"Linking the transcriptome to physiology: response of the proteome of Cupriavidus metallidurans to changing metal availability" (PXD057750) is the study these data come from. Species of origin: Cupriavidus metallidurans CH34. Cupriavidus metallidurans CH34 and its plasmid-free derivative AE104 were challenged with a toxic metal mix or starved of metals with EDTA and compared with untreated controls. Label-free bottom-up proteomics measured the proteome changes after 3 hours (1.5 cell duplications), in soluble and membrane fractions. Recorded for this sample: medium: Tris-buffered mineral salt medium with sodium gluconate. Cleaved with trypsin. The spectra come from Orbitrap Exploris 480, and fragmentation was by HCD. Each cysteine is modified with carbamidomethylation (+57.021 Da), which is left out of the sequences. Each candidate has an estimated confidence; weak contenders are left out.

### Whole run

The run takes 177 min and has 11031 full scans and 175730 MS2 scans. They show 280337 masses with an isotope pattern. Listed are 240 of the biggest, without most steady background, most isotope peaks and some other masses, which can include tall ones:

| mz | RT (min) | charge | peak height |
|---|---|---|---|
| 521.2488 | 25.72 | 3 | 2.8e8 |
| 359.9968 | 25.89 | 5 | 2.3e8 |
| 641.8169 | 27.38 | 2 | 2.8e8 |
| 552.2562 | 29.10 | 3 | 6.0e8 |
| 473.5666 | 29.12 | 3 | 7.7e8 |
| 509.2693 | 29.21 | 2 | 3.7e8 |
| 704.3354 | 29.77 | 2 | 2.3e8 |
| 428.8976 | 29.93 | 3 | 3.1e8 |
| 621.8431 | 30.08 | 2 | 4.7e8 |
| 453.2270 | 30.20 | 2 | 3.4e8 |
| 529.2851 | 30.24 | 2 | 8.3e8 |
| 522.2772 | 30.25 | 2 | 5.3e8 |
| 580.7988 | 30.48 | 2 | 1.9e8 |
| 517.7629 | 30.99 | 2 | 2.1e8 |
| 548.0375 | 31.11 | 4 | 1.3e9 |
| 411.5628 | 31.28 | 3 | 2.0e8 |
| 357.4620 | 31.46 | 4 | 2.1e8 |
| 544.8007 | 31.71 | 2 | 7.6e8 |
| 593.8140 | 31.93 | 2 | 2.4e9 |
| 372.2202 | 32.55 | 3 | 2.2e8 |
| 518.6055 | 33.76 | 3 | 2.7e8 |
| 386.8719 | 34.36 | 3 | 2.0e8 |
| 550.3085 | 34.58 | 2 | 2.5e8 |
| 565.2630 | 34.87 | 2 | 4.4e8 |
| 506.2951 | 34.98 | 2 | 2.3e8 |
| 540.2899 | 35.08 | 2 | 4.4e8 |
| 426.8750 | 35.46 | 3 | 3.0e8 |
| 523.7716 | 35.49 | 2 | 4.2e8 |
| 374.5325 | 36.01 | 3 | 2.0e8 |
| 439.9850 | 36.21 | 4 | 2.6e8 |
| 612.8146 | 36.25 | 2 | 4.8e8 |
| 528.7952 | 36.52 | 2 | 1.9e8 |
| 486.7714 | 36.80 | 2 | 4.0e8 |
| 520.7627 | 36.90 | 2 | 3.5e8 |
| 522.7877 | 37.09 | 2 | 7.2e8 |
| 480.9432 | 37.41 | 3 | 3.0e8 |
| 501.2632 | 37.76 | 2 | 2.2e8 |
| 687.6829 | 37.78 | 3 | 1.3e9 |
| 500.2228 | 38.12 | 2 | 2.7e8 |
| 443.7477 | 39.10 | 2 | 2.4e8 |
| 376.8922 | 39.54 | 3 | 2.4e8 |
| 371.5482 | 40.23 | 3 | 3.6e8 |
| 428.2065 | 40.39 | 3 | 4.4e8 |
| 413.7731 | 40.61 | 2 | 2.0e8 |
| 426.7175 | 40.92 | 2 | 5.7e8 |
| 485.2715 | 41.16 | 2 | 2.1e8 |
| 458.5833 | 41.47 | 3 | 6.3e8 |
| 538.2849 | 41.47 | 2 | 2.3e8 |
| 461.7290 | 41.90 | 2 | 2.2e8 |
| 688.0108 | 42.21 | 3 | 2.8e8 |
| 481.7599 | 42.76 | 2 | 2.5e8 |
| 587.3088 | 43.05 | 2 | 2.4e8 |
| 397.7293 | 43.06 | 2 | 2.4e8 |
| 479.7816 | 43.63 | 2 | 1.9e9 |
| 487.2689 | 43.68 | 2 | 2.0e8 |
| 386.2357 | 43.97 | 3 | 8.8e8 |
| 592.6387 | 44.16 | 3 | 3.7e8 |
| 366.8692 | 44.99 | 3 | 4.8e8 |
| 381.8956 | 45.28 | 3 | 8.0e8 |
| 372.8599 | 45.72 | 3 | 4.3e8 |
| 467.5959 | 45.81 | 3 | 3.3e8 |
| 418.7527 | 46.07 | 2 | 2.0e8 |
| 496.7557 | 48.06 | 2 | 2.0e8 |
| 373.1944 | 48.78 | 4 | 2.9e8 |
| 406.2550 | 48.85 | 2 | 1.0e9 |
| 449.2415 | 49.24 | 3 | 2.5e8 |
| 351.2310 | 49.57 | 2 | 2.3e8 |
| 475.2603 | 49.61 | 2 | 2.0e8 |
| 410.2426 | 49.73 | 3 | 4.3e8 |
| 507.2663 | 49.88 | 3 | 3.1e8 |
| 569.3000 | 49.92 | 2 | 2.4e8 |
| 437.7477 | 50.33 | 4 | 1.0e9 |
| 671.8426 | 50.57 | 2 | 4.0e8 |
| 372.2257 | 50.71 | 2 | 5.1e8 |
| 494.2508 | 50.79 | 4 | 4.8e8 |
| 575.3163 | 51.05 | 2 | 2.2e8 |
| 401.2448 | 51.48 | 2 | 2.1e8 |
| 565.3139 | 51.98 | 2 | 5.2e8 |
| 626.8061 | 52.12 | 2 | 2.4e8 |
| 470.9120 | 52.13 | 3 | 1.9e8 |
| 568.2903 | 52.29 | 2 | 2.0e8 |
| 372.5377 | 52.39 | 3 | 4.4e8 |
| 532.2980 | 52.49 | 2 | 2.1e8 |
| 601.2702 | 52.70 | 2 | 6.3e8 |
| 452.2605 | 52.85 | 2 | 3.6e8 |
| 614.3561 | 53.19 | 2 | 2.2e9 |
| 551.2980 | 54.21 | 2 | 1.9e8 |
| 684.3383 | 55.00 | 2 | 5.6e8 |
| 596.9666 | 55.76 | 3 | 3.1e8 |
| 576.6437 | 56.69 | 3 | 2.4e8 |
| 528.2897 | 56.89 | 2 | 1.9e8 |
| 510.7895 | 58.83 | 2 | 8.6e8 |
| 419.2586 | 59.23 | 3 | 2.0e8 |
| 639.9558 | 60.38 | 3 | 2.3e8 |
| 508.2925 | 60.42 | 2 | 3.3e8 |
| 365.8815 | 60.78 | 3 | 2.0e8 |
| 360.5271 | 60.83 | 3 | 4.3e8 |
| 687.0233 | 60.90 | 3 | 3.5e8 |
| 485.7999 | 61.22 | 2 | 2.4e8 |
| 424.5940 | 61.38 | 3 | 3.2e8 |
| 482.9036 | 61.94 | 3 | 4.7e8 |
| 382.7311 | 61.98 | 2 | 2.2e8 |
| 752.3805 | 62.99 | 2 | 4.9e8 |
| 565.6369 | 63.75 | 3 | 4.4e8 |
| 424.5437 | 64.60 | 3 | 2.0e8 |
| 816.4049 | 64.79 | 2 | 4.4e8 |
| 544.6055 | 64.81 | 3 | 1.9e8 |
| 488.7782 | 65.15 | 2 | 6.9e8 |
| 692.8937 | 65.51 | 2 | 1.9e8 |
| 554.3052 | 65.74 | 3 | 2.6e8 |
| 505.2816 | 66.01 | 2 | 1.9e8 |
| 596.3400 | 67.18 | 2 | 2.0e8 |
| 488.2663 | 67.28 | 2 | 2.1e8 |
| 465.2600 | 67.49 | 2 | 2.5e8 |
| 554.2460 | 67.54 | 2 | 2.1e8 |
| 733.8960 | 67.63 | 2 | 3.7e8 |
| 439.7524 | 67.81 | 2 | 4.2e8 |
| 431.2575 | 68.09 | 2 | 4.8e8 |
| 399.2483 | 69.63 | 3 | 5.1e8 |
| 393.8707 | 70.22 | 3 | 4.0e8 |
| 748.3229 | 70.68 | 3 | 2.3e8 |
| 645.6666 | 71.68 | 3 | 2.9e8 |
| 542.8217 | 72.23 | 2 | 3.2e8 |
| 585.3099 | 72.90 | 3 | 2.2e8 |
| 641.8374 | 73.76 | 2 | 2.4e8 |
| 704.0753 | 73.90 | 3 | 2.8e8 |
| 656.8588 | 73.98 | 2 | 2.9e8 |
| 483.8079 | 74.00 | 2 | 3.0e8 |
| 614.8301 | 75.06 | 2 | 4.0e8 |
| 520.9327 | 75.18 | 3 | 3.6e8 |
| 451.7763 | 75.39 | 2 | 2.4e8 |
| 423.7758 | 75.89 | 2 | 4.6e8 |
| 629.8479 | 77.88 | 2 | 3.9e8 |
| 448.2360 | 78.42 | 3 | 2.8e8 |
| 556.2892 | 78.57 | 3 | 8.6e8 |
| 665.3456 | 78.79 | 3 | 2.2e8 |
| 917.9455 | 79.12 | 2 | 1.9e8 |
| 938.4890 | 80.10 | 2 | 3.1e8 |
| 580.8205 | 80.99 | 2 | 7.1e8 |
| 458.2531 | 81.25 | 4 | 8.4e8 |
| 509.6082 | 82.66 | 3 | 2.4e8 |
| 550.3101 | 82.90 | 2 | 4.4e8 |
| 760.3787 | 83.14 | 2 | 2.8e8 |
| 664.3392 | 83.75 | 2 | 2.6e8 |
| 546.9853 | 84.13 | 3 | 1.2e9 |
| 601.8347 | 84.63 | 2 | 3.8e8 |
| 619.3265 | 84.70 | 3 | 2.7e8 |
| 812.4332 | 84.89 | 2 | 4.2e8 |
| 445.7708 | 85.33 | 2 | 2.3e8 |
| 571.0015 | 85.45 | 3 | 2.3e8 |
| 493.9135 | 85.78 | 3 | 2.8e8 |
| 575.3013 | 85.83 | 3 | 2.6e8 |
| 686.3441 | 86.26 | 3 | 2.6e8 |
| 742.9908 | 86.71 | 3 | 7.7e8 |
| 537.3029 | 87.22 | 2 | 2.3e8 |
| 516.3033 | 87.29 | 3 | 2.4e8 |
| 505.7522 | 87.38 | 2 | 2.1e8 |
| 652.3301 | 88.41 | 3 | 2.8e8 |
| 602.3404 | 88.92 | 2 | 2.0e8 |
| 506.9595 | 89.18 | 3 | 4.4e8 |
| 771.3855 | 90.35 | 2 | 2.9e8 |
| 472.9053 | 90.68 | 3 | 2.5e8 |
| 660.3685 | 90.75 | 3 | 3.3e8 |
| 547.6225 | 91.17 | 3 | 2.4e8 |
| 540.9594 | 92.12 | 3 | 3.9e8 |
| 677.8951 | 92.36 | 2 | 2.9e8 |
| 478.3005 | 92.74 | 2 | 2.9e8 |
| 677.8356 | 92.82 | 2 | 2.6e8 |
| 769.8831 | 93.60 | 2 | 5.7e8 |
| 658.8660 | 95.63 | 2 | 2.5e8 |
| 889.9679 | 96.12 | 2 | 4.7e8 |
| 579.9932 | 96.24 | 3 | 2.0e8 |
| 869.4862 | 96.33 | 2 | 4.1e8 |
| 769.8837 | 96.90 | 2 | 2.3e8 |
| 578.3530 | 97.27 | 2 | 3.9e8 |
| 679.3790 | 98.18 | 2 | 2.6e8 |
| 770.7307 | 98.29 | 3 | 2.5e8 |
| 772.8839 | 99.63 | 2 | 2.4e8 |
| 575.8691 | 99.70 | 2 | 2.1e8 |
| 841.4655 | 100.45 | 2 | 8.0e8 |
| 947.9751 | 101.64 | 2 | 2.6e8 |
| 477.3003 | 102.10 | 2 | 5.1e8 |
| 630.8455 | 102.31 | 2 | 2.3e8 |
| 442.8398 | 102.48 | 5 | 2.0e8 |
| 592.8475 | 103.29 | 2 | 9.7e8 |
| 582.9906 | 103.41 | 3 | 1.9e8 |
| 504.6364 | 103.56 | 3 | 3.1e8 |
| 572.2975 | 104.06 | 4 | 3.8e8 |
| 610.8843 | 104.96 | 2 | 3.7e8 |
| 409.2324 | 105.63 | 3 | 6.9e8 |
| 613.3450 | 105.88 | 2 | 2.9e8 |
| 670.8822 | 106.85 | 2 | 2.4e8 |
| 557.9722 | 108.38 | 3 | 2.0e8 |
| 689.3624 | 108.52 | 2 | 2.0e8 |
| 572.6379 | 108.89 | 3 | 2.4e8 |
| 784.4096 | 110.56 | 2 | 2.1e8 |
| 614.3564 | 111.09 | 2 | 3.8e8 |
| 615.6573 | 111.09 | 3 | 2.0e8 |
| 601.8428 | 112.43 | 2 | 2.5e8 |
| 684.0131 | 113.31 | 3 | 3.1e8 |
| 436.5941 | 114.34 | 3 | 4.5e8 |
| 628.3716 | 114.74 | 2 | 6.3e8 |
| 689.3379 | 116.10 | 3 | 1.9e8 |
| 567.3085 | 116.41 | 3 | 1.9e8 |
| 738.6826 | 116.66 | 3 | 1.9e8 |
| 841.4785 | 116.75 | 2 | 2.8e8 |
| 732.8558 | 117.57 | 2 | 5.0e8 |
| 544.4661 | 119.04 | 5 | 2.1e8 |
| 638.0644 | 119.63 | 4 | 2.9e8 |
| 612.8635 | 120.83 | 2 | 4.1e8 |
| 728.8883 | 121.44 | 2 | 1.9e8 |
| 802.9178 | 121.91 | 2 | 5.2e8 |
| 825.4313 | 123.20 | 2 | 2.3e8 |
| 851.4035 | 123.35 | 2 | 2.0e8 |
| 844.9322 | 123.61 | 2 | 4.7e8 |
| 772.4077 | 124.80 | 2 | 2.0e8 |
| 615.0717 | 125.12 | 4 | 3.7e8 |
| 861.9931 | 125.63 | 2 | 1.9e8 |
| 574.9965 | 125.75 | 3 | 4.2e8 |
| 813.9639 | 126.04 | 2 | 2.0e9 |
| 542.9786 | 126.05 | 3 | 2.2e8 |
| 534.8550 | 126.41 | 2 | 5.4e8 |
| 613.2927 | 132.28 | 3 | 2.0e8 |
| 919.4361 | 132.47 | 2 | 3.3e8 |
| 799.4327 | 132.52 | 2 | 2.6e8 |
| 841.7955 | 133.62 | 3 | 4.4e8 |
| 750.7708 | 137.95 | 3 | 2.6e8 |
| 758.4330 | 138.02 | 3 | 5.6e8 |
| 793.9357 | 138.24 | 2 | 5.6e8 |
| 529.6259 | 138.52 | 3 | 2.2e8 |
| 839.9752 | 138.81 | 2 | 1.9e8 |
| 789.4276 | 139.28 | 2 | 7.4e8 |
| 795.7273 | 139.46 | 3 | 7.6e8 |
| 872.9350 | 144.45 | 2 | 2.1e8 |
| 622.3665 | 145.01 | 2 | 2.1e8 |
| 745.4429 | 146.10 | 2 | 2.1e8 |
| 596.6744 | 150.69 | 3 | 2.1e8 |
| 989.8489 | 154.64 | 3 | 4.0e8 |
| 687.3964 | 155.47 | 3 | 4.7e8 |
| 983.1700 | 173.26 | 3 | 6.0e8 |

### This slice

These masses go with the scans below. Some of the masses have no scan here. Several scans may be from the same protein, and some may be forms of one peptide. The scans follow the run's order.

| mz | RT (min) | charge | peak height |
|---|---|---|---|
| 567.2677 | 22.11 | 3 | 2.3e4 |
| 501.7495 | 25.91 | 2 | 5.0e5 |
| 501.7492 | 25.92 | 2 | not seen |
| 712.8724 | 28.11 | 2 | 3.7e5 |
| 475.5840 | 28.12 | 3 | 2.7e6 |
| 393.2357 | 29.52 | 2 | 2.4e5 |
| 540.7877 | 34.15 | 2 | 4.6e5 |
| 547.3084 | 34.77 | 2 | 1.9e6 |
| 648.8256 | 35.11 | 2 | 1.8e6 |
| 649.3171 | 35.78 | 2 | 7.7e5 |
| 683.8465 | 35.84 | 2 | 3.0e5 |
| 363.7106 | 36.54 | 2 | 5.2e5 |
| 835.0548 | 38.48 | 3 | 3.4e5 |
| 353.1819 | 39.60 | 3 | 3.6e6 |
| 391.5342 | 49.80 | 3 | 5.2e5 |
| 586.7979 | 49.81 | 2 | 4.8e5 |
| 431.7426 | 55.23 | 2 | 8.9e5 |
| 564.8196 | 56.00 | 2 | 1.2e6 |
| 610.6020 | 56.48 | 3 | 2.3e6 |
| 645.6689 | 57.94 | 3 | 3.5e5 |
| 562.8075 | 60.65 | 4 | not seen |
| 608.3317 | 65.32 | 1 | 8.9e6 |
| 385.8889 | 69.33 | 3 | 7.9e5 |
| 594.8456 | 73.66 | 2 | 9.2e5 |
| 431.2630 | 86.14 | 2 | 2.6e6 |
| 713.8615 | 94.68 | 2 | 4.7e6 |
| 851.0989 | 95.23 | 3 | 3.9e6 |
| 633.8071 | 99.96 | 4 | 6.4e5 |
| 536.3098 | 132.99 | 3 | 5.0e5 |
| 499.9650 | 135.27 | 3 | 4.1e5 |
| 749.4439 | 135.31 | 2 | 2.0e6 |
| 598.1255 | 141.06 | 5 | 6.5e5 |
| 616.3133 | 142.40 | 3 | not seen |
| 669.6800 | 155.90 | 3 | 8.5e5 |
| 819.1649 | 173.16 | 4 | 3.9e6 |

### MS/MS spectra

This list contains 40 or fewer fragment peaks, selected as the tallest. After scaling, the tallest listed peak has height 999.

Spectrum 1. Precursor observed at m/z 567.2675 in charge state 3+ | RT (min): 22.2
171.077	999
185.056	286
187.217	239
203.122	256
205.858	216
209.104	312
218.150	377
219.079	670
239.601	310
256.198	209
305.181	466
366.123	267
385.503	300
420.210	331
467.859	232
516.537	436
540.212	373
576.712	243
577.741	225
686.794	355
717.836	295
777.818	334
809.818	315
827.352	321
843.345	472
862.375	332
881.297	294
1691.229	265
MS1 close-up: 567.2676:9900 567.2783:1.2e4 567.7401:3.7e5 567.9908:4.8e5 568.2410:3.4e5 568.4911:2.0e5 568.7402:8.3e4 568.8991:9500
Matches: unidentified

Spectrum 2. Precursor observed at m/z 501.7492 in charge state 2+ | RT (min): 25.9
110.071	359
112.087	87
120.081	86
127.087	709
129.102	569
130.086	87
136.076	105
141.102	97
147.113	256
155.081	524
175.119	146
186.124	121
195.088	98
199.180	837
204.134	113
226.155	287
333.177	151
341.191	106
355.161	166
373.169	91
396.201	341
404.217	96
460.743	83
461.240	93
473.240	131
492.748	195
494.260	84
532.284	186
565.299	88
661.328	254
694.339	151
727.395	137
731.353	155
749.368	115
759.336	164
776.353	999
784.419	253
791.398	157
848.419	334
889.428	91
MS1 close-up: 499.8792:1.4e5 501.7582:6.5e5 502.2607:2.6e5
Matches:
#1 GPGPEASM(+15.99)LK (very high)
Marked peaks:
110.071	359	none
112.087	87	none
120.081	86	none
127.087	709	a2
129.102	569	y1-18
130.086	87	y1-17
136.076	105	none
141.102	97	none
147.113	256	y1
155.081	524	b2
175.119	146	none
186.124	121	none
195.088	98	none
199.180	837	none
204.134	113	none
226.155	287	none
333.177	151	none
341.191	106	none
355.161	166	internal GPEA
373.169	91	none
396.201	341	y7^2
404.217	96	none
460.743	83	none
461.240	93	none
473.240	131	y9^2
492.748	195	precursor-18^2
494.260	84	y4
532.284	186	none
565.299	88	y5
661.328	254	none
694.339	151	y6
727.395	137	y7-64
731.353	155	none
749.368	115	none
759.336	164	none
776.353	999	none
784.419	253	y8-64
791.398	157	y7
848.419	334	y8
889.428	91	none

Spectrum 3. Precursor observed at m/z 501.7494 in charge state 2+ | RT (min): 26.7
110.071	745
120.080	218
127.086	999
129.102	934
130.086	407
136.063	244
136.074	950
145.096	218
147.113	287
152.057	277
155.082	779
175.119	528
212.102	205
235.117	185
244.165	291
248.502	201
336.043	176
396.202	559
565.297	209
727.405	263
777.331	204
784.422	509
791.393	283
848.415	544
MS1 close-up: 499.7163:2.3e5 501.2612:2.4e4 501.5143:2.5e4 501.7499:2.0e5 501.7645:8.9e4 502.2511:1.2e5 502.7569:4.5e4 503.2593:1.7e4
The same precursor as scan 2. The peaks in common include that scan's b2, y1, y5, y7, y7^2 and y8.
Matches:
#1 GPGPEASM(+15.99)LK (high)
Marked peaks:
110.071	745	none
120.080	218	none
127.086	999	a2
129.102	934	y1-18
130.086	407	y1-17
136.063	244	none
136.074	950	none
145.096	218	none
147.113	287	y1
152.057	277	none
155.082	779	b2
175.119	528	none
212.102	205	b3
235.117	185	none
244.165	291	none
248.502	201	none
336.043	176	none
396.202	559	y7^2
565.297	209	y5
727.405	263	none
777.331	204	none
784.422	509	y8-64
791.393	283	y7
848.415	544	y8

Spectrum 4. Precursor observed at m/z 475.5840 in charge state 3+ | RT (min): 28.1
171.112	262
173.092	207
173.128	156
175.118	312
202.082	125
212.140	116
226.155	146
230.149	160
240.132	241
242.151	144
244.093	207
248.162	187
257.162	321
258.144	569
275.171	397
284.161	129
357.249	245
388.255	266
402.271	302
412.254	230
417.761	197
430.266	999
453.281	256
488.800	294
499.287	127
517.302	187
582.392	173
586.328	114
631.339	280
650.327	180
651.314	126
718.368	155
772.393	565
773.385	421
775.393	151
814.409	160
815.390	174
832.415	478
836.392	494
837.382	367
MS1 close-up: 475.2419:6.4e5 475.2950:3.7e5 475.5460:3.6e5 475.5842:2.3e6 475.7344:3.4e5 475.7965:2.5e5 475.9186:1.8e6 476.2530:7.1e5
Matches:
#1 KTSIYGGSNEIQK (very high)
Marked peaks:
171.112	262	none
173.092	207	none
173.128	156	none
175.118	312	none
202.082	125	internal SN
212.140	116	b2-18
226.155	146	none
230.149	160	b2
240.132	241	none
242.151	144	internal IQ
244.093	207	internal NE
248.162	187	none
257.162	321	y2-18
258.144	569	y2-17
275.171	397	y2
284.161	129	none
357.249	245	none
388.255	266	y3
402.271	302	a4
412.254	230	b4-18
417.761	197	none
430.266	999	b4
453.281	256	none
488.800	294	none
499.287	127	y4-18
517.302	187	y4
582.392	173	none
586.328	114	none
631.339	280	y5
650.327	180	none
651.314	126	none
718.368	155	y6
772.393	565	none
773.385	421	none
775.393	151	y7
814.409	160	y8-18
815.390	174	y8-17
832.415	478	y8
836.392	494	none
837.382	367	none

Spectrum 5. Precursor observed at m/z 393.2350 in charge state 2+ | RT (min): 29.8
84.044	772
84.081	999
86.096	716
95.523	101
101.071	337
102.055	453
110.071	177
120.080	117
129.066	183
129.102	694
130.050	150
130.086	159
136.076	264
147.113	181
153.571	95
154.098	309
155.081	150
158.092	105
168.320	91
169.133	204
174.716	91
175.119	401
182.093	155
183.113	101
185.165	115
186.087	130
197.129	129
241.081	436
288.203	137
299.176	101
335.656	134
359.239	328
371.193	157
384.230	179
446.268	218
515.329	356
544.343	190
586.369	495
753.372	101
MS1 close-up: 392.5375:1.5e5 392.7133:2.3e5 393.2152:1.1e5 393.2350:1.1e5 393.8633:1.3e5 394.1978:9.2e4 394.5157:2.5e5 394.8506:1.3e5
Matches: unassigned

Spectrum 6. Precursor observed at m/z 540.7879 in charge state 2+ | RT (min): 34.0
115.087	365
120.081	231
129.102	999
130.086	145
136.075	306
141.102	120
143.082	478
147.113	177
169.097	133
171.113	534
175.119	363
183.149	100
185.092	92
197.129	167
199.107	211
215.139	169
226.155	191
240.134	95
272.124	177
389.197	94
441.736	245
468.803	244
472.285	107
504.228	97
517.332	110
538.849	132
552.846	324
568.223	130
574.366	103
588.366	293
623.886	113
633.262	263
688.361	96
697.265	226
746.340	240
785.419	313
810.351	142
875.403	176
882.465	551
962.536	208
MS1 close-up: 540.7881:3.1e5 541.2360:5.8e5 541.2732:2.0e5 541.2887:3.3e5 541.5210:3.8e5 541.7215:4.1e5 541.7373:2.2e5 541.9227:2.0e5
Matches:
#1 TPPPSPDTLR (high)
Marked peaks:
115.087	365	none
120.081	231	none
129.102	999	none
130.086	145	none
136.075	306	none
141.102	120	none
143.082	478	none
147.113	177	none
169.097	133	none
171.113	534	a2
175.119	363	y1
183.149	100	none
185.092	92	none
197.129	167	none
199.107	211	b2
215.139	169	none
226.155	191	none
240.134	95	none
272.124	177	none
389.197	94	none
441.736	245	y8^2
468.803	244	none
472.285	107	none
504.228	97	none
517.332	110	none
538.849	132	none
552.846	324	none
568.223	130	none
574.366	103	none
588.366	293	none
623.886	113	none
633.262	263	none
688.361	96	y6
697.265	226	none
746.340	240	none
785.419	313	y7
810.351	142	none
875.403	176	none
882.465	551	y8
962.536	208	none
Likely interfering peptide: AAEIEDM(+15.99)MR [z=2] - b2 143.08, b3 272.12, y4 568.22, y5 697.27, y6 810.35

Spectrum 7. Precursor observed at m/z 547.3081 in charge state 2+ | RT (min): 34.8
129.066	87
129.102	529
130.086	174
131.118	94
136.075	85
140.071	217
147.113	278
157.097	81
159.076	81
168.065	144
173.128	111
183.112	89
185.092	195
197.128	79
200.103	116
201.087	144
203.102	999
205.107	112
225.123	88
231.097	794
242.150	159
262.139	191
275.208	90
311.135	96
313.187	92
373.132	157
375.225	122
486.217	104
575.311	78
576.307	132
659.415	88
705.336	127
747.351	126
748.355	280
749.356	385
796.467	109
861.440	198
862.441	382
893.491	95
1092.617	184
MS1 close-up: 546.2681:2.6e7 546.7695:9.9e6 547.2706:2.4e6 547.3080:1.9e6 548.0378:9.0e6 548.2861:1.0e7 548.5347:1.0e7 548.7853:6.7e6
Matches:
#1 VTASSISTTVK (low)
Marked peaks:
129.066	87	none
129.102	529	y1-18
130.086	174	y1-17
131.118	94	none
136.075	85	none
140.071	217	none
147.113	278	y1
157.097	81	none
159.076	81	none
168.065	144	none
173.128	111	a2
183.112	89	b2-18
185.092	195	none
197.128	79	none
200.103	116	none
201.087	144	none
203.102	999	none
205.107	112	none
225.123	88	none
231.097	794	none
242.150	159	none
262.139	191	none
275.208	90	none
311.135	96	none
313.187	92	none
373.132	157	none
375.225	122	none
486.217	104	none
575.311	78	none
576.307	132	none
659.415	88	none
705.336	127	none
747.351	126	none
748.355	280	none
749.356	385	none
796.467	109	none
861.440	198	none
862.441	382	none
893.491	95	y9
1092.617	184	none

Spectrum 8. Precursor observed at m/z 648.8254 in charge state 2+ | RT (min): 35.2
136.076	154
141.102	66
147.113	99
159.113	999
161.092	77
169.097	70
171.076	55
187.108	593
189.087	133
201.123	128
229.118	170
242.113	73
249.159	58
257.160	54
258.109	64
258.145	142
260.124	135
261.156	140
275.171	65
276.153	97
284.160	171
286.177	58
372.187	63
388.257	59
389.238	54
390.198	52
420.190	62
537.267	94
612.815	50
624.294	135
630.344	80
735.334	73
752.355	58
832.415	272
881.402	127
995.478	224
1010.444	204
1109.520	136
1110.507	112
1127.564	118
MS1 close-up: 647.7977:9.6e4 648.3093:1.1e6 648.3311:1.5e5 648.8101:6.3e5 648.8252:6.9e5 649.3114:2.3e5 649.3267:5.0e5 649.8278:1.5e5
Against scan 4, the neutral mass is about 128.09 Da lighter. Recurring here: scan 4's y2, y3 and y8.
Matches:
#1 TSIYGGSNEIQK (very high)
Marked peaks:
136.076	154	imm. Y
141.102	66	none
147.113	99	y1
159.113	999	none
161.092	77	a2
169.097	70	none
171.076	55	b2-18
187.108	593	none
189.087	133	b2
201.123	128	none
229.118	170	none
242.113	73	none
249.159	58	none
257.160	54	y2-18
258.109	64	none
258.145	142	y2-17
260.124	135	none
261.156	140	none
275.171	65	y2
276.153	97	none
284.160	171	b3-18
286.177	58	none
372.187	63	none
388.257	59	y3
389.238	54	none
390.198	52	none
420.190	62	none
537.267	94	none
612.815	50	none
624.294	135	none
630.344	80	none
735.334	73	none
752.355	58	none
832.415	272	y8
881.402	127	none
995.478	224	y9
1010.444	204	none
1109.520	136	none
1110.507	112	none
1127.564	118	none
Likely interfering peptide: SVVEEQSFENK [z=2] - b2 187.11, y2 261.16, b3 286.18, y3 390.20, y4 537.27, y5 624.29, y6 752.36, y7 881.40, y8 1010.44

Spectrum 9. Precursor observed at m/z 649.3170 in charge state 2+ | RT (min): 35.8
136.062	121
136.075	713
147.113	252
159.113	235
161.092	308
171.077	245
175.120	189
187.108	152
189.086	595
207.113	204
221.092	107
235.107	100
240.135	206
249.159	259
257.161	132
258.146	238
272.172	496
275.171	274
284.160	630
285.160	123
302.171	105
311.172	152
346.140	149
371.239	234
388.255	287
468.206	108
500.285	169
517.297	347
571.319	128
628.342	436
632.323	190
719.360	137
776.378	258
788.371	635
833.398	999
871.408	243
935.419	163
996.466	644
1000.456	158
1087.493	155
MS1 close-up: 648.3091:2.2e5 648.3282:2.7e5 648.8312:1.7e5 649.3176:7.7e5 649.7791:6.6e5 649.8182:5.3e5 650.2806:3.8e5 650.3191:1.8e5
Relative to scan 8, this peptide measures about 0.98 Da heavier. The peaks in common include that scan's b2, y1, y2 and y3. Moved by the same mass: that scan's y8 to 833.40, y9 to 996.47.
Matches:
#1 TSIYGGSN(+0.98)EIQK (very high)
Marked peaks:
136.062	121	none
136.075	713	imm. Y
147.113	252	y1
159.113	235	none
161.092	308	a2
171.077	245	b2-18
175.120	189	none
187.108	152	none
189.086	595	b2
207.113	204	none
221.092	107	internal YG
235.107	100	none
240.135	206	none
249.159	259	none
257.161	132	y2-18
258.146	238	y2-17
272.172	496	none
275.171	274	y2
284.160	630	b3-18
285.160	123	none
302.171	105	b3
311.172	152	none
346.140	149	none
371.239	234	none
388.255	287	y3
468.206	108	none
500.285	169	none
517.297	347	y4
571.319	128	none
628.342	436	none
632.323	190	y5
719.360	137	y6
776.378	258	y7
788.371	635	none
833.398	999	y8
871.408	243	none
935.419	163	none
996.466	644	y9
1000.456	158	none
1087.493	155	none

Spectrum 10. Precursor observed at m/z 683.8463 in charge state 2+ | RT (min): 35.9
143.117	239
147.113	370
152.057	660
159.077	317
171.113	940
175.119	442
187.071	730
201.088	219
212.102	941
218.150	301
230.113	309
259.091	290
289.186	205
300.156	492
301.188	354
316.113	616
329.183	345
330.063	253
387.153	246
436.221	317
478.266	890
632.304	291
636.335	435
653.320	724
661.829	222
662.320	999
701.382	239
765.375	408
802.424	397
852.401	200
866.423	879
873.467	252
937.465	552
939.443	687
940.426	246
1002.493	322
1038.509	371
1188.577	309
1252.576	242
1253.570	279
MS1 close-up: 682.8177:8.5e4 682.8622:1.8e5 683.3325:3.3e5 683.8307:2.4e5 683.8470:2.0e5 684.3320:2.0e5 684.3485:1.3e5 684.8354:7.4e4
Matches:
#1 ASAVVSGDTTPYAK (very high)
Marked peaks:
143.117	239	none
147.113	370	y1
152.057	660	none
159.077	317	b2
171.113	940	none
175.119	442	none
187.071	730	none
201.088	219	none
212.102	941	b3-18
218.150	301	y2
230.113	309	b3
259.091	290	none
289.186	205	none
300.156	492	internal TTP
301.188	354	a4
316.113	616	none
329.183	345	b4
330.063	253	none
387.153	246	none
436.221	317	none
478.266	890	y4
632.304	291	none
636.335	435	none
653.320	724	none
661.829	222	none
662.320	999	none
701.382	239	none
765.375	408	none
802.424	397	none
852.401	200	none
866.423	879	none
873.467	252	none
937.465	552	none
939.443	687	y9
940.426	246	none
1002.493	322	none
1038.509	371	y10
1188.577	309	none
1252.576	242	none
1253.570	279	none

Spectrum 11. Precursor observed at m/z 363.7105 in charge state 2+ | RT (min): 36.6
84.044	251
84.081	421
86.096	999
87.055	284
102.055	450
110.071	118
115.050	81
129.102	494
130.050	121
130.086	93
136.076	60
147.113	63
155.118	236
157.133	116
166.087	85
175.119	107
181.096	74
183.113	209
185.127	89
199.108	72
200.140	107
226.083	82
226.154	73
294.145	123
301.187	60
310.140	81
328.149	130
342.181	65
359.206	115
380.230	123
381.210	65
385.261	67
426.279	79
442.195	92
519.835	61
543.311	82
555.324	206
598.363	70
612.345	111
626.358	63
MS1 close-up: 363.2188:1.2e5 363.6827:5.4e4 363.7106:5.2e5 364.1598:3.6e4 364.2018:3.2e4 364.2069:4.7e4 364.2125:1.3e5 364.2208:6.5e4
Matches: not identified

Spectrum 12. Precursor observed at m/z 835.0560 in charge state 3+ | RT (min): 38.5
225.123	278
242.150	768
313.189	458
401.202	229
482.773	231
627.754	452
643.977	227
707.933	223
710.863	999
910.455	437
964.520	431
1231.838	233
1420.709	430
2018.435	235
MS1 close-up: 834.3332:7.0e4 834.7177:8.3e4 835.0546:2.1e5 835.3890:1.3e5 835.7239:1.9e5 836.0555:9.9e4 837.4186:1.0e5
Matches: no reliable match

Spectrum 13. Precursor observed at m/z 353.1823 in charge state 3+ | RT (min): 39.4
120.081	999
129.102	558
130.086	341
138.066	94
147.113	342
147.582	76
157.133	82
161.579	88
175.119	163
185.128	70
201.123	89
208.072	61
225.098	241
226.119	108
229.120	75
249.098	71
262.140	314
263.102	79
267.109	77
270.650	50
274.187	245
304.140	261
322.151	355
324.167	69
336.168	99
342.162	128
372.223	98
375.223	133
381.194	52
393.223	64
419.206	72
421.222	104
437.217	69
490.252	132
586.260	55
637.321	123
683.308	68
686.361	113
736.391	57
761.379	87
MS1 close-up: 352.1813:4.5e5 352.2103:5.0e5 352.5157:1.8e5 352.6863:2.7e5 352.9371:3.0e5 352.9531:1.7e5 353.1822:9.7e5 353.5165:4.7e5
Matches: unidentified

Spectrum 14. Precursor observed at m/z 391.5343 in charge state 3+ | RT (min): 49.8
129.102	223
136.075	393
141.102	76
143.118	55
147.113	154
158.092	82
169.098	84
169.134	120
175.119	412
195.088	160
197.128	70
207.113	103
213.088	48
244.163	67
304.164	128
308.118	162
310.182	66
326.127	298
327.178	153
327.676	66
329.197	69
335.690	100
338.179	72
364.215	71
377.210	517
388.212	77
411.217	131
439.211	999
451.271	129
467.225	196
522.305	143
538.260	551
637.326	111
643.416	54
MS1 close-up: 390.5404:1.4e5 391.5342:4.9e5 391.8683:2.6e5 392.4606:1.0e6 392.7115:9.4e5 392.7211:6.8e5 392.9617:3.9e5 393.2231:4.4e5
Matches:
#1 HGMLPVAYER (very high)
Marked peaks:
129.102	223	none
136.075	393	imm. Y
141.102	76	none
143.118	55	none
147.113	154	none
158.092	82	y1-17
169.098	84	none
169.134	120	internal PV-28
175.119	412	y1
195.088	160	b2
197.128	70	internal PV
207.113	103	none
213.088	48	none
244.163	67	none
304.164	128	y2
308.118	162	b3-18
310.182	66	none
326.127	298	b3
327.178	153	none
327.676	66	none
329.197	69	none
335.690	100	none
338.179	72	none
364.215	71	none
377.210	517	none
388.212	77	none
411.217	131	a4
439.211	999	b4
451.271	129	none
467.225	196	y3
522.305	143	none
538.260	551	y4
637.326	111	y5
643.416	54	none

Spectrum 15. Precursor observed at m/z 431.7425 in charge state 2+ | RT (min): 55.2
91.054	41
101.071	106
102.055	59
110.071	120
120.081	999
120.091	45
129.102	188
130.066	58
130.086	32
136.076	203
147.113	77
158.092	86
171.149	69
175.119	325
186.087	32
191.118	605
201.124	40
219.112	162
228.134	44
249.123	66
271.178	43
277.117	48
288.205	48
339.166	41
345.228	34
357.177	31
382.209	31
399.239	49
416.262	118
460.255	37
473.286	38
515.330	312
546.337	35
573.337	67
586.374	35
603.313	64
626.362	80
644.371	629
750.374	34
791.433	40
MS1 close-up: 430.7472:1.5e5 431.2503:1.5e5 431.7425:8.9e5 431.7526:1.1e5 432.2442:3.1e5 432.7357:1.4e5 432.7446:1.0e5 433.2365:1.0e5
Matches:
#1 AFEVQIR (very high)
Marked peaks:
91.054	41	none
101.071	106	imm. Q
102.055	59	imm. E
110.071	120	none
120.081	999	imm. F
120.091	45	none
129.102	188	none
130.066	58	none
130.086	32	none
136.076	203	none
147.113	77	none
158.092	86	y1-17
171.149	69	none
175.119	325	y1
186.087	32	none
191.118	605	a2
201.124	40	none
219.112	162	b2
228.134	44	internal VQ
249.123	66	internal FE-28
271.178	43	y2-17
277.117	48	internal FE
288.205	48	y2
339.166	41	internal EVQ-18
345.228	34	none
357.177	31	internal EVQ
382.209	31	none
399.239	49	y3-17
416.262	118	y3
460.255	37	none
473.286	38	none
515.330	312	y4
546.337	35	none
573.337	67	none
586.374	35	none
603.313	64	none
626.362	80	y5-18
644.371	629	y5
750.374	34	none
791.433	40	y6

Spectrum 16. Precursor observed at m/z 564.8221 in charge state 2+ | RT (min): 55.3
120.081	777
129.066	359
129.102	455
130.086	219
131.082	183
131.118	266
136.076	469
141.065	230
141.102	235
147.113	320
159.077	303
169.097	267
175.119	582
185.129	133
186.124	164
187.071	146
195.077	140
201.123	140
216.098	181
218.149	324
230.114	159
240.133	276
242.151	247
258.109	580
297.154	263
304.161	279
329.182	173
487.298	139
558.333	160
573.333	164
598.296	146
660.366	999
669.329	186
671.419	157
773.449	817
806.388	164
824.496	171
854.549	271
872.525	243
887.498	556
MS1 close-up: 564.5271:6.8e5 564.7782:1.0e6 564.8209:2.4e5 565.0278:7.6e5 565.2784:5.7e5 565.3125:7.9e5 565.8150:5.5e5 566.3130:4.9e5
Matches:
#1 LQSELAAAGIR (high)
Marked peaks:
120.081	777	none
129.066	359	none
129.102	455	none
130.086	219	none
131.082	183	none
131.118	266	none
136.076	469	none
141.065	230	none
141.102	235	none
147.113	320	none
159.077	303	none
169.097	267	none
175.119	582	y1
185.129	133	none
186.124	164	none
187.071	146	none
195.077	140	none
201.123	140	none
216.098	181	none
218.149	324	none
230.114	159	none
240.133	276	none
242.151	247	b2
258.109	580	none
297.154	263	none
304.161	279	none
329.182	173	b3
487.298	139	y5
558.333	160	y6
573.333	164	none
598.296	146	none
660.366	999	none
669.329	186	none
671.419	157	y7
773.449	817	none
806.388	164	none
824.496	171	none
854.549	271	none
872.525	243	none
887.498	556	y9
Likely interfering peptide: AGEVISAEVVR [z=2] - b2 129.07, b3 258.11, y5 573.33, y6 660.37, y7 773.45, y8 872.53

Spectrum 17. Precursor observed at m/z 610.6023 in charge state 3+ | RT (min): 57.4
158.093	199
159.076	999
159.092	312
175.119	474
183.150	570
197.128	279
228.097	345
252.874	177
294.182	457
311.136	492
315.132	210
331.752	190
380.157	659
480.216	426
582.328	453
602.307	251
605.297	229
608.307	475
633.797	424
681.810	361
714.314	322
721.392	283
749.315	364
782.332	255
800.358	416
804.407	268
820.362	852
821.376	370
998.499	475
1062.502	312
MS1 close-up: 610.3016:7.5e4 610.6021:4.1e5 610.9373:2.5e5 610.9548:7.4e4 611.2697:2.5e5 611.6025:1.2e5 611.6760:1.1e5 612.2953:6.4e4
Matches: unidentified

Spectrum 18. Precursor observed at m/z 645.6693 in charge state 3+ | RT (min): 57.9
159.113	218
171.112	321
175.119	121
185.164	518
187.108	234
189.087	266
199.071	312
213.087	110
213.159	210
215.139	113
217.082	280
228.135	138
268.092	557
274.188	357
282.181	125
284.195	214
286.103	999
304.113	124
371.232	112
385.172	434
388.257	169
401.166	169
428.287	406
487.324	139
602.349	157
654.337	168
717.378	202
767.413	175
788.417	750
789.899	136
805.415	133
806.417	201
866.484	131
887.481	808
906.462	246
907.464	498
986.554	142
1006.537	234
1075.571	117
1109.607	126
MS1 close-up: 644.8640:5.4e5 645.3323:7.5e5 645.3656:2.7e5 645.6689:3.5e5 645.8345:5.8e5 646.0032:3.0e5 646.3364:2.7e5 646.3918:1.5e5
Matches:
#1 LVGSPDGAEGSVVIHQDVR (high)
Marked peaks:
159.113	218	none
171.112	321	none
175.119	121	y1
185.164	518	a2
187.108	234	none
189.087	266	none
199.071	312	none
213.087	110	none
213.159	210	b2
215.139	113	none
217.082	280	none
228.135	138	none
268.092	557	none
274.188	357	y2
282.181	125	none
284.195	214	none
286.103	999	none
304.113	124	none
371.232	112	none
385.172	434	none
388.257	169	none
401.166	169	none
428.287	406	none
487.324	139	none
602.349	157	none
654.337	168	y5
717.378	202	none
767.413	175	y6
788.417	750	none
789.899	136	y15^2
805.415	133	none
806.417	201	none
866.484	131	y7
887.481	808	none
906.462	246	none
907.464	498	none
986.554	142	none
1006.537	234	none
1075.571	117	none
1109.607	126	y10

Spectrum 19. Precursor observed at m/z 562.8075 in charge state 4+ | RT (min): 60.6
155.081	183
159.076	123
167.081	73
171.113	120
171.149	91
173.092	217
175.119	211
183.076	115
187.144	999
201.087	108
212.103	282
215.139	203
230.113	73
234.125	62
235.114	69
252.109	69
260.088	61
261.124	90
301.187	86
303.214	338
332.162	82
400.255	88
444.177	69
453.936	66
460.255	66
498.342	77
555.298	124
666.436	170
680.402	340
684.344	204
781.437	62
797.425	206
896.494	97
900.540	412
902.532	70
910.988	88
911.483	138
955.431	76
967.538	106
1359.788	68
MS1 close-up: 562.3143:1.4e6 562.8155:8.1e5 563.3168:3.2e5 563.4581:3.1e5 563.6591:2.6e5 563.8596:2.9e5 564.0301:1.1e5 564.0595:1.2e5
Against scan 10, this peptide measures about 881.52 Da heavier. Shared peaks include that scan's b2 and b3. Shifted by that mass: scan 10's y4 to 1359.79 (y12 here).
Matches:
#1 ASAVVSGDTTPYAKPHPAPLLR (high)
Marked peaks:
155.081	183	none
159.076	123	b2
167.081	73	none
171.113	120	none
171.149	91	none
173.092	217	none
175.119	211	y1
183.076	115	none
187.144	999	none
201.087	108	none
212.103	282	b3-18
215.139	203	none
230.113	73	b3
234.125	62	none
235.114	69	none
252.109	69	none
260.088	61	internal SGD
261.124	90	none
301.187	86	none
303.214	338	none
332.162	82	internal PYA
400.255	88	none
444.177	69	none
453.936	66	y12^3
460.255	66	internal PYAK
498.342	77	y4
555.298	124	none
666.436	170	y6
680.402	340	y12^2
684.344	204	none
781.437	62	y14^2
797.425	206	none
896.494	97	none
900.540	412	y8
902.532	70	none
910.988	88	y17^2
911.483	138	y17^2 iso1
955.431	76	none
967.538	106	none
1359.788	68	y12

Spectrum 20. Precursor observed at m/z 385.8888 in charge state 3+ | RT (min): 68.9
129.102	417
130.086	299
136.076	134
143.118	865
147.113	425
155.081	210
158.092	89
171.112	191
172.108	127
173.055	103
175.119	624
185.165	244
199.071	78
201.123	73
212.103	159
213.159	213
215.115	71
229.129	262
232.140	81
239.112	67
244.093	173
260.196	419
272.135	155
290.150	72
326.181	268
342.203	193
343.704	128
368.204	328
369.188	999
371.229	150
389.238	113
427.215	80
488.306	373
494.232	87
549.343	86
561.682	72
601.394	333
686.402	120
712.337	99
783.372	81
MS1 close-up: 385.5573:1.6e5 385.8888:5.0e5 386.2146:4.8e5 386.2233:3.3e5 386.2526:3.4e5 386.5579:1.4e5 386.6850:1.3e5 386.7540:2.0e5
Matches: unknown

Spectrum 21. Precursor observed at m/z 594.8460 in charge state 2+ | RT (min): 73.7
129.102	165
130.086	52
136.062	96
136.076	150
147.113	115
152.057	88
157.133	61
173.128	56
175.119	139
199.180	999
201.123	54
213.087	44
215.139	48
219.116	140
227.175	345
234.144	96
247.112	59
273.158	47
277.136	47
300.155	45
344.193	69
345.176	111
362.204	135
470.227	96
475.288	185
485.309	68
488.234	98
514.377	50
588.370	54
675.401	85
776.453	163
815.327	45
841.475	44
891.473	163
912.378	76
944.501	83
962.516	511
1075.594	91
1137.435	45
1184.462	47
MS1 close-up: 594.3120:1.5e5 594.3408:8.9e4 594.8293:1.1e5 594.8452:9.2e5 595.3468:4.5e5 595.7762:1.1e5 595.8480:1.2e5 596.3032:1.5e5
Matches:
#1 LLADTSLLQSK (very high)
Marked peaks:
129.102	165	y1-18
130.086	52	y1-17
136.062	96	none
136.076	150	none
147.113	115	y1
152.057	88	none
157.133	61	none
173.128	56	internal SL-28
175.119	139	none
199.180	999	a2
201.123	54	internal SL
213.087	44	none
215.139	48	none
219.116	140	none
227.175	345	b2
234.144	96	y2
247.112	59	none
273.158	47	none
277.136	47	none
300.155	45	internal LAD
344.193	69	y3-18
345.176	111	y3-17
362.204	135	y3
470.227	96	none
475.288	185	y4
485.309	68	none
488.234	98	none
514.377	50	none
588.370	54	y5
675.401	85	y6
776.453	163	y7
815.327	45	none
841.475	44	none
891.473	163	y8
912.378	76	none
944.501	83	y9-18
962.516	511	y9
1075.594	91	y10
1137.435	45	none
1184.462	47	none

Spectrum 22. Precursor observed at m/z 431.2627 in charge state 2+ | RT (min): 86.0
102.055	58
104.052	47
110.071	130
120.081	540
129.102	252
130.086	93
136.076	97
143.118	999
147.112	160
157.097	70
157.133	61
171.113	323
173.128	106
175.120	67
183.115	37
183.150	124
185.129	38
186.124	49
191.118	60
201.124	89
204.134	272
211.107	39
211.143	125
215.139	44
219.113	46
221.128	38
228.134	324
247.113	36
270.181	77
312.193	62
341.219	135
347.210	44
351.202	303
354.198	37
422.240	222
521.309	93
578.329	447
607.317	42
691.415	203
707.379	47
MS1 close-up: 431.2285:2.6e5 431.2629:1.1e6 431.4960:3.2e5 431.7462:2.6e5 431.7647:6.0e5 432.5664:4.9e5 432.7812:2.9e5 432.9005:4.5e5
Matches:
#1 GLLGVAFGK (very high)
Marked peaks:
102.055	58	none
104.052	47	none
110.071	130	none
120.081	540	imm. F
129.102	252	y1-18
130.086	93	y1-17
136.076	97	none
143.118	999	a2
147.112	160	y1
157.097	70	internal GV
157.133	61	none
171.113	323	b2
173.128	106	none
175.120	67	none
183.115	37	none
183.150	124	none
185.129	38	none
186.124	49	y2-18
191.118	60	internal AF-28
201.124	89	none
204.134	272	y2
211.107	39	none
211.143	125	none
215.139	44	none
219.113	46	internal AF
221.128	38	none
228.134	324	internal GVA
247.113	36	none
270.181	77	internal LGV
312.193	62	none
341.219	135	b4
347.210	44	none
351.202	303	y3
354.198	37	none
422.240	222	y4
521.309	93	y5
578.329	447	y6
607.317	42	none
691.415	203	y7
707.379	47	none

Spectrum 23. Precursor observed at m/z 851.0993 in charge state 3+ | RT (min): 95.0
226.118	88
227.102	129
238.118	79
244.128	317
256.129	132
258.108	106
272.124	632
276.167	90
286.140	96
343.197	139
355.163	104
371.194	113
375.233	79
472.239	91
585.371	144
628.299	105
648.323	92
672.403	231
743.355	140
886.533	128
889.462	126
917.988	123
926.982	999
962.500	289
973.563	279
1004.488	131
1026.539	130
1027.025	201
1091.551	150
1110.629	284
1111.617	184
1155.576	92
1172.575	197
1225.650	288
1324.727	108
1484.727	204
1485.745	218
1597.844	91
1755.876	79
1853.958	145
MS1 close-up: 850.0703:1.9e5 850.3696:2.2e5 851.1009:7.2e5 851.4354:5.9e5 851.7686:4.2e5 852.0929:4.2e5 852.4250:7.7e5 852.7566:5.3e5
Matches: none found

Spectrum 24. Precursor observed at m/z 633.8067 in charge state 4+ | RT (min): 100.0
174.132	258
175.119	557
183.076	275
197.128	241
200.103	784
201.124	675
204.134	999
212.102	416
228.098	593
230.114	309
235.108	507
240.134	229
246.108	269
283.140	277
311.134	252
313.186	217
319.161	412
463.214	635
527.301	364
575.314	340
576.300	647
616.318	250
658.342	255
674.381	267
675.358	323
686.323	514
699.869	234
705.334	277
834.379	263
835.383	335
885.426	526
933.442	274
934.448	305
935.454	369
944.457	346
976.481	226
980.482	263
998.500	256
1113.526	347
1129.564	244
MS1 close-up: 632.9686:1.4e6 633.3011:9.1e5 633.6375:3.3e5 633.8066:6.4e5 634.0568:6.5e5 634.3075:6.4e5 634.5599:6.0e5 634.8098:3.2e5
Matches: not identified

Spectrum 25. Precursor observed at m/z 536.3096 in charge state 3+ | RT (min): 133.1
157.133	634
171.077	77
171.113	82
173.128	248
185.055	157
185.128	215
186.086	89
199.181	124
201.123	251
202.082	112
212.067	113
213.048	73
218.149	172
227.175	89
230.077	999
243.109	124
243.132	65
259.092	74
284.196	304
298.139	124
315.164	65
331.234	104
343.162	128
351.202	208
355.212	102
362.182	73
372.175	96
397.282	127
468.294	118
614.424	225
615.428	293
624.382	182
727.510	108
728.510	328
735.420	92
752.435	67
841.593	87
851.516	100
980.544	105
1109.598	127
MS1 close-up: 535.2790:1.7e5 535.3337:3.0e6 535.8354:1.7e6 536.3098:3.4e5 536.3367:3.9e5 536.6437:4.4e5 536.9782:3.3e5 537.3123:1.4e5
Matches:
#1 AISLIEEVQGVLHAK (very high)
Marked peaks:
157.133	634	a2
171.077	77	none
171.113	82	none
173.128	248	none
185.055	157	none
185.128	215	b2
186.086	89	none
199.181	124	none
201.123	251	y2-17
202.082	112	none
212.067	113	none
213.048	73	none
218.149	172	y2
227.175	89	none
230.077	999	none
243.109	124	none
243.132	65	none
259.092	74	none
284.196	304	none
298.139	124	none
315.164	65	none
331.234	104	none
343.162	128	none
351.202	208	none
355.212	102	y3
362.182	73	none
372.175	96	internal IEE
397.282	127	none
468.294	118	y4
614.424	225	none
615.428	293	none
624.382	182	y6
727.510	108	none
728.510	328	none
735.420	92	y7-17
752.435	67	y7
841.593	87	none
851.516	100	y8
980.544	105	y9
1109.598	127	y10
Likely interfering peptide: DNIIGILLAK [z=2] - b2 230.08, y3 331.23, b3 343.16, y6 614.42, y7 727.51

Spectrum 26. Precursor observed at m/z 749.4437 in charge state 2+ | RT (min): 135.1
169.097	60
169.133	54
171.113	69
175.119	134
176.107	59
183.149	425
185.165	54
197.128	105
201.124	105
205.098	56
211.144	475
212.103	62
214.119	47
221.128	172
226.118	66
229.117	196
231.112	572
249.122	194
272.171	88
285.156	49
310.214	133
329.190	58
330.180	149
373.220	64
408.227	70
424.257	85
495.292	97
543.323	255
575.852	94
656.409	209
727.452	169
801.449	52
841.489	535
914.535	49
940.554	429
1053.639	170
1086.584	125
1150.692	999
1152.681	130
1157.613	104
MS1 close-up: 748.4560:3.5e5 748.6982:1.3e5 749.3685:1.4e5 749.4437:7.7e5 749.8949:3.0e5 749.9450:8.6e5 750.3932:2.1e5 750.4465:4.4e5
Matches:
#1 FTVPLVNAIGLTPR (very high)
Marked peaks:
169.097	60	none
169.133	54	internal VP-28
171.113	69	internal IG
175.119	134	y1
176.107	59	none
183.149	425	internal PL-28
185.165	54	none
197.128	105	internal VP
201.124	105	internal TV
205.098	56	none
211.144	475	internal PL
212.103	62	none
214.119	47	internal VN
221.128	172	a2
226.118	66	none
229.117	196	none
231.112	572	b2-18
249.122	194	b2
272.171	88	y2
285.156	49	internal VNA
310.214	133	internal VPL
329.190	58	none
330.180	149	b3-18
373.220	64	y3
408.227	70	none
424.257	85	internal PLVN
495.292	97	internal PLVNA
543.323	255	y5
575.852	94	y11^2
656.409	209	y6
727.452	169	y7
801.449	52	none
841.489	535	y8
914.535	49	none
940.554	429	y9
1053.639	170	y10
1086.584	125	none
1150.692	999	y11
1152.681	130	none
1157.613	104	none

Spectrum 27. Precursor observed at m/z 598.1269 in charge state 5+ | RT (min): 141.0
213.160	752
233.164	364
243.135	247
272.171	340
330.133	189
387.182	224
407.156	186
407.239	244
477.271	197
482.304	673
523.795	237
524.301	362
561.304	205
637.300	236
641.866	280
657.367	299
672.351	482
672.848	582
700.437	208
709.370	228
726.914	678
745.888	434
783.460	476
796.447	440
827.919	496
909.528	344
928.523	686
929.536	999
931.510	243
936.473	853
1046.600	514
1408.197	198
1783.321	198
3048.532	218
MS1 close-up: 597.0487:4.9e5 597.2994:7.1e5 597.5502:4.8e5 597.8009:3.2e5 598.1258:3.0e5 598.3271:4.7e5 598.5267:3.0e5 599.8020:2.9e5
Matches:
#1 VIVDDIKDCYTVLGIVHHIWQPIPR (high)
Marked peaks:
213.160	752	b2
233.164	364	none
243.135	247	none
272.171	340	y2
330.133	189	none
387.182	224	none
407.156	186	none
407.239	244	internal GIVH
477.271	197	internal YTVL
482.304	673	y4
523.795	237	y8^2
524.301	362	none
561.304	205	none
637.300	236	none
641.866	280	y10^2
657.367	299	none
672.351	482	none
672.848	582	none
700.437	208	none
709.370	228	none
726.914	678	y12^2
745.888	434	none
783.460	476	b7
796.447	440	y6
827.919	496	none
909.528	344	y7
928.523	686	none
929.536	999	none
931.510	243	none
936.473	853	none
1046.600	514	y8
1408.197	198	none
1783.321	198	none
3048.532	218	none

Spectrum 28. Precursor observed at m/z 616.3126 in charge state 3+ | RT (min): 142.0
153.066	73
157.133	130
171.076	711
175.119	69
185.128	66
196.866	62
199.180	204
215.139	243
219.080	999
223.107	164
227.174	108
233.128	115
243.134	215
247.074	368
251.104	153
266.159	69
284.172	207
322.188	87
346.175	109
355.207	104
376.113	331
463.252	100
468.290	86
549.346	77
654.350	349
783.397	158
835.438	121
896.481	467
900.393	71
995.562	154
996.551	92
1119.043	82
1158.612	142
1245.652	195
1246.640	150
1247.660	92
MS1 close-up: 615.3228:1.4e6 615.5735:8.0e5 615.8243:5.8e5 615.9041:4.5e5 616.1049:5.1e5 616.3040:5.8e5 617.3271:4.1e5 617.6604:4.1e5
Matches:
#1 DMEIISYVLEGELAHK (very high)
Marked peaks:
153.066	73	none
157.133	130	internal LA-28
171.076	711	none
175.119	69	none
185.128	66	internal LA
196.866	62	none
199.180	204	internal II-28
215.139	243	internal EI-28
219.080	999	a2
223.107	164	internal SY-28
227.174	108	internal II
233.128	115	none
243.134	215	internal EI
247.074	368	b2
251.104	153	internal SY
266.159	69	y2-18
284.172	207	y2
322.188	87	internal LAH
346.175	109	none
355.207	104	y3
376.113	331	b3
463.252	100	internal ISYV
468.290	86	y4
549.346	77	none
654.350	349	y6
783.397	158	y7
835.438	121	none
896.481	467	y8
900.393	71	none
995.562	154	y9
996.551	92	none
1119.043	82	none
1158.612	142	y10
1245.652	195	y11
1246.640	150	none
1247.660	92	none

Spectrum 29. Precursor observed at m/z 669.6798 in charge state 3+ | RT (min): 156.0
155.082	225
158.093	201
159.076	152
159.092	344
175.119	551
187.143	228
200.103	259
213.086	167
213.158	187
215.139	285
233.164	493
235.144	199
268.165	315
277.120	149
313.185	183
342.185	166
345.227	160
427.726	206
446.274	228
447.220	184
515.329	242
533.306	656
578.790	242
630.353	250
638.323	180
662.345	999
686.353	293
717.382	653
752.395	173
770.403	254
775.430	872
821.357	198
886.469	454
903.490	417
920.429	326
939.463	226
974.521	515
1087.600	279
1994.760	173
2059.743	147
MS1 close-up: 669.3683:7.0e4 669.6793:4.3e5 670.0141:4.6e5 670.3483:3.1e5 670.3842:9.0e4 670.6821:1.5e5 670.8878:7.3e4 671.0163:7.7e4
Matches:
#1 LFEGMDQVLAQLESTGIR (very high)
Marked peaks:
155.082	225	none
158.093	201	y1-17
159.076	152	internal TG
159.092	344	none
175.119	551	y1
187.143	228	none
200.103	259	internal AQ
213.086	167	none
213.158	187	internal VL
215.139	285	none
233.164	493	a2
235.144	199	none
268.165	315	none
277.120	149	internal FE
313.185	183	internal LAQ
342.185	166	none
345.227	160	y3
427.726	206	none
446.274	228	y4
447.220	184	b4
515.329	242	none
533.306	656	y5
578.790	242	none
630.353	250	none
638.323	180	none
662.345	999	y6
686.353	293	none
717.382	653	none
752.395	173	none
770.403	254	none
775.430	872	y7
821.357	198	b7
886.469	454	y8-17
903.490	417	y8
920.429	326	b8
939.463	226	none
974.521	515	y9
1087.600	279	y10
1994.760	173	none
2059.743	147	none

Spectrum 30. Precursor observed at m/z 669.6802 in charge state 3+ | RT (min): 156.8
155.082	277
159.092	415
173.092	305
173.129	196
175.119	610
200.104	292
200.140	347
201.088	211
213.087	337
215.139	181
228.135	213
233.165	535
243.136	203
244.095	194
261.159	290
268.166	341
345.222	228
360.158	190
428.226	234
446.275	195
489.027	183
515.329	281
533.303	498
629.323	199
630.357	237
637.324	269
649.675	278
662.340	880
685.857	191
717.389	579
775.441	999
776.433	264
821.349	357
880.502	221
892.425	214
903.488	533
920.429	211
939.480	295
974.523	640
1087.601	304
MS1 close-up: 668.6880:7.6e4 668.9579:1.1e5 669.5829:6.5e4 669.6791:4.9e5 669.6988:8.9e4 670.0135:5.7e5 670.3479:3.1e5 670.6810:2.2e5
The same precursor as scan 29. Recurring here: that scan's y3, y4, y5, y6, y7, y8, y9 and y10.
Matches:
#1 LFEGMDQVLAQLESTGIR (very high)
Marked peaks:
155.082	277	none
159.092	415	none
173.092	305	none
173.129	196	none
175.119	610	y1
200.104	292	internal AQ
200.140	347	internal QV-28
201.088	211	none
213.087	337	none
215.139	181	none
228.135	213	internal QV
233.165	535	a2
243.136	203	none
244.095	194	none
261.159	290	b2
268.166	341	none
345.222	228	y3
360.158	190	none
428.226	234	none
446.275	195	y4
489.027	183	none
515.329	281	none
533.303	498	y5
629.323	199	none
630.357	237	none
637.324	269	none
649.675	278	none
662.340	880	y6
685.857	191	none
717.389	579	none
775.441	999	y7
776.433	264	none
821.349	357	b7
880.502	221	none
892.425	214	a8
903.488	533	y8
920.429	211	b8
939.480	295	none
974.523	640	y9
1087.601	304	y10

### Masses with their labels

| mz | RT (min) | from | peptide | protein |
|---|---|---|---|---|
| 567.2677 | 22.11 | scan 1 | no label | - |
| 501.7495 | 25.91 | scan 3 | GPGPEASM(+15.99)LK | Acyl-CoA dehydrogenase (Q1LPU6) |
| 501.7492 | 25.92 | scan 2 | GPGPEASM(+15.99)LK | Acyl-CoA dehydrogenase (Q1LPU6) |
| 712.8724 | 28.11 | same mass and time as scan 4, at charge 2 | KTSIYGGSNEIQK | Acyl-CoA dehydrogenase (Q1LPU6) |
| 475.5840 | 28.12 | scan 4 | KTSIYGGSNEIQK | Acyl-CoA dehydrogenase (Q1LPU6) |
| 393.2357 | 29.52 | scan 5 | no label | - |
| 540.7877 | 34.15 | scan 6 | TPPPSPDTLR | Cell wall surface anchor family protein (Q1LD64) |
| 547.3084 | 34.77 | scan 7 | VTASSISTTVK (uncertain) | Cell wall surface anchor family protein (Q1LD64), if the peptide is right |
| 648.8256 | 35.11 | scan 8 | TSIYGGSNEIQK | Acyl-CoA dehydrogenase (Q1LPU6) |
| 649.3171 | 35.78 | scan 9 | TSIYGGSN(+0.98)EIQK | Acyl-CoA dehydrogenase (Q1LPU6) |
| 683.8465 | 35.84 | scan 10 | ASAVVSGDTTPYAK | gph |
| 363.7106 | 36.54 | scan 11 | no label | - |
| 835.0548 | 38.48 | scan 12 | no label | - |
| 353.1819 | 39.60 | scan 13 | no label | - |
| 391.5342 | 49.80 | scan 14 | HGMLPVAYER | gph |
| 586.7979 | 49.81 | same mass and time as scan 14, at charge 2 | HGMLPVAYER | gph |
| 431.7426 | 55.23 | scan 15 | AFEVQIR | relA |
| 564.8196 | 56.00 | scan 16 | LQSELAAAGIR | relA |
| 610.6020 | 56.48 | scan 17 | no label | - |
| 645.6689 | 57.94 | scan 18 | LVGSPDGAEGSVVIHQDVR | Quercetin 2,3-dioxygenase (Q1LK70) |
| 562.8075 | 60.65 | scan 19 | ASAVVSGDTTPYAKPHPAPLLR | gph |
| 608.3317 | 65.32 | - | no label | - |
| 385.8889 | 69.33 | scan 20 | no label | - |
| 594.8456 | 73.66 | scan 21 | LLADTSLLQSK | Cell wall surface anchor family protein (Q1LD64) |
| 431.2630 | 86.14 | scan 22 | GLLGVAFGK | gph |
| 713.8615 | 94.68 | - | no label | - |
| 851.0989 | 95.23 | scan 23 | no label | - |
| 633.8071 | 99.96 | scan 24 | no label | - |
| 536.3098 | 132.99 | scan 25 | AISLIEEVQGVLHAK | relA |
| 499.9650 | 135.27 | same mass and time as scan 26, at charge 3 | FTVPLVNAIGLTPR | gph |
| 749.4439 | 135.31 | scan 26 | FTVPLVNAIGLTPR | gph |
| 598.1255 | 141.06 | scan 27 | VIVDDIKDCYTVLGIVHHIWQPIPR | relA |
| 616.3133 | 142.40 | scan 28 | DMEIISYVLEGELAHK | Quercetin 2,3-dioxygenase (Q1LK70) |
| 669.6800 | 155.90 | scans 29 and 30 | LFEGMDQVLAQLESTGIR | gph |
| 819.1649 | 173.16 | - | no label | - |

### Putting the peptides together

- Scans 2, 3, 4, 8 and 9: 3 peptides of Acyl-CoA dehydrogenase (Rmet_0944, Q1LPU6). These scans cover residues 313-322 and 378-390 of its 400 residues.
- Scans 6 and 21: 2 peptides of Cell wall surface anchor family protein (Rmet_5050, Q1LD64). These scans cover residues 142-152 and 568-577 of its 700 residues. Scan 7 may belong here too.
- Scans 10, 14, 19, 22, 26, 29 and 30: 6 peptides of phosphoglycolate phosphatase (gph, Q1LQI0). These scans cover residues 33-42, 53-61, 89-106 and 117-152 of its 218 residues.
- Scans 15, 16, 25 and 27: 4 peptides of GTP pyrophosphokinase (relA, Q1LP81). These scans cover residues 234-244, 279-303, 331-337 and 726-740 of its 742 residues.
- Scans 18 and 28: 2 peptides of Quercetin 2,3-dioxygenase (Rmet_2579, Q1LK70). These scans cover residues 61-76 and 146-164 of its 232 residues.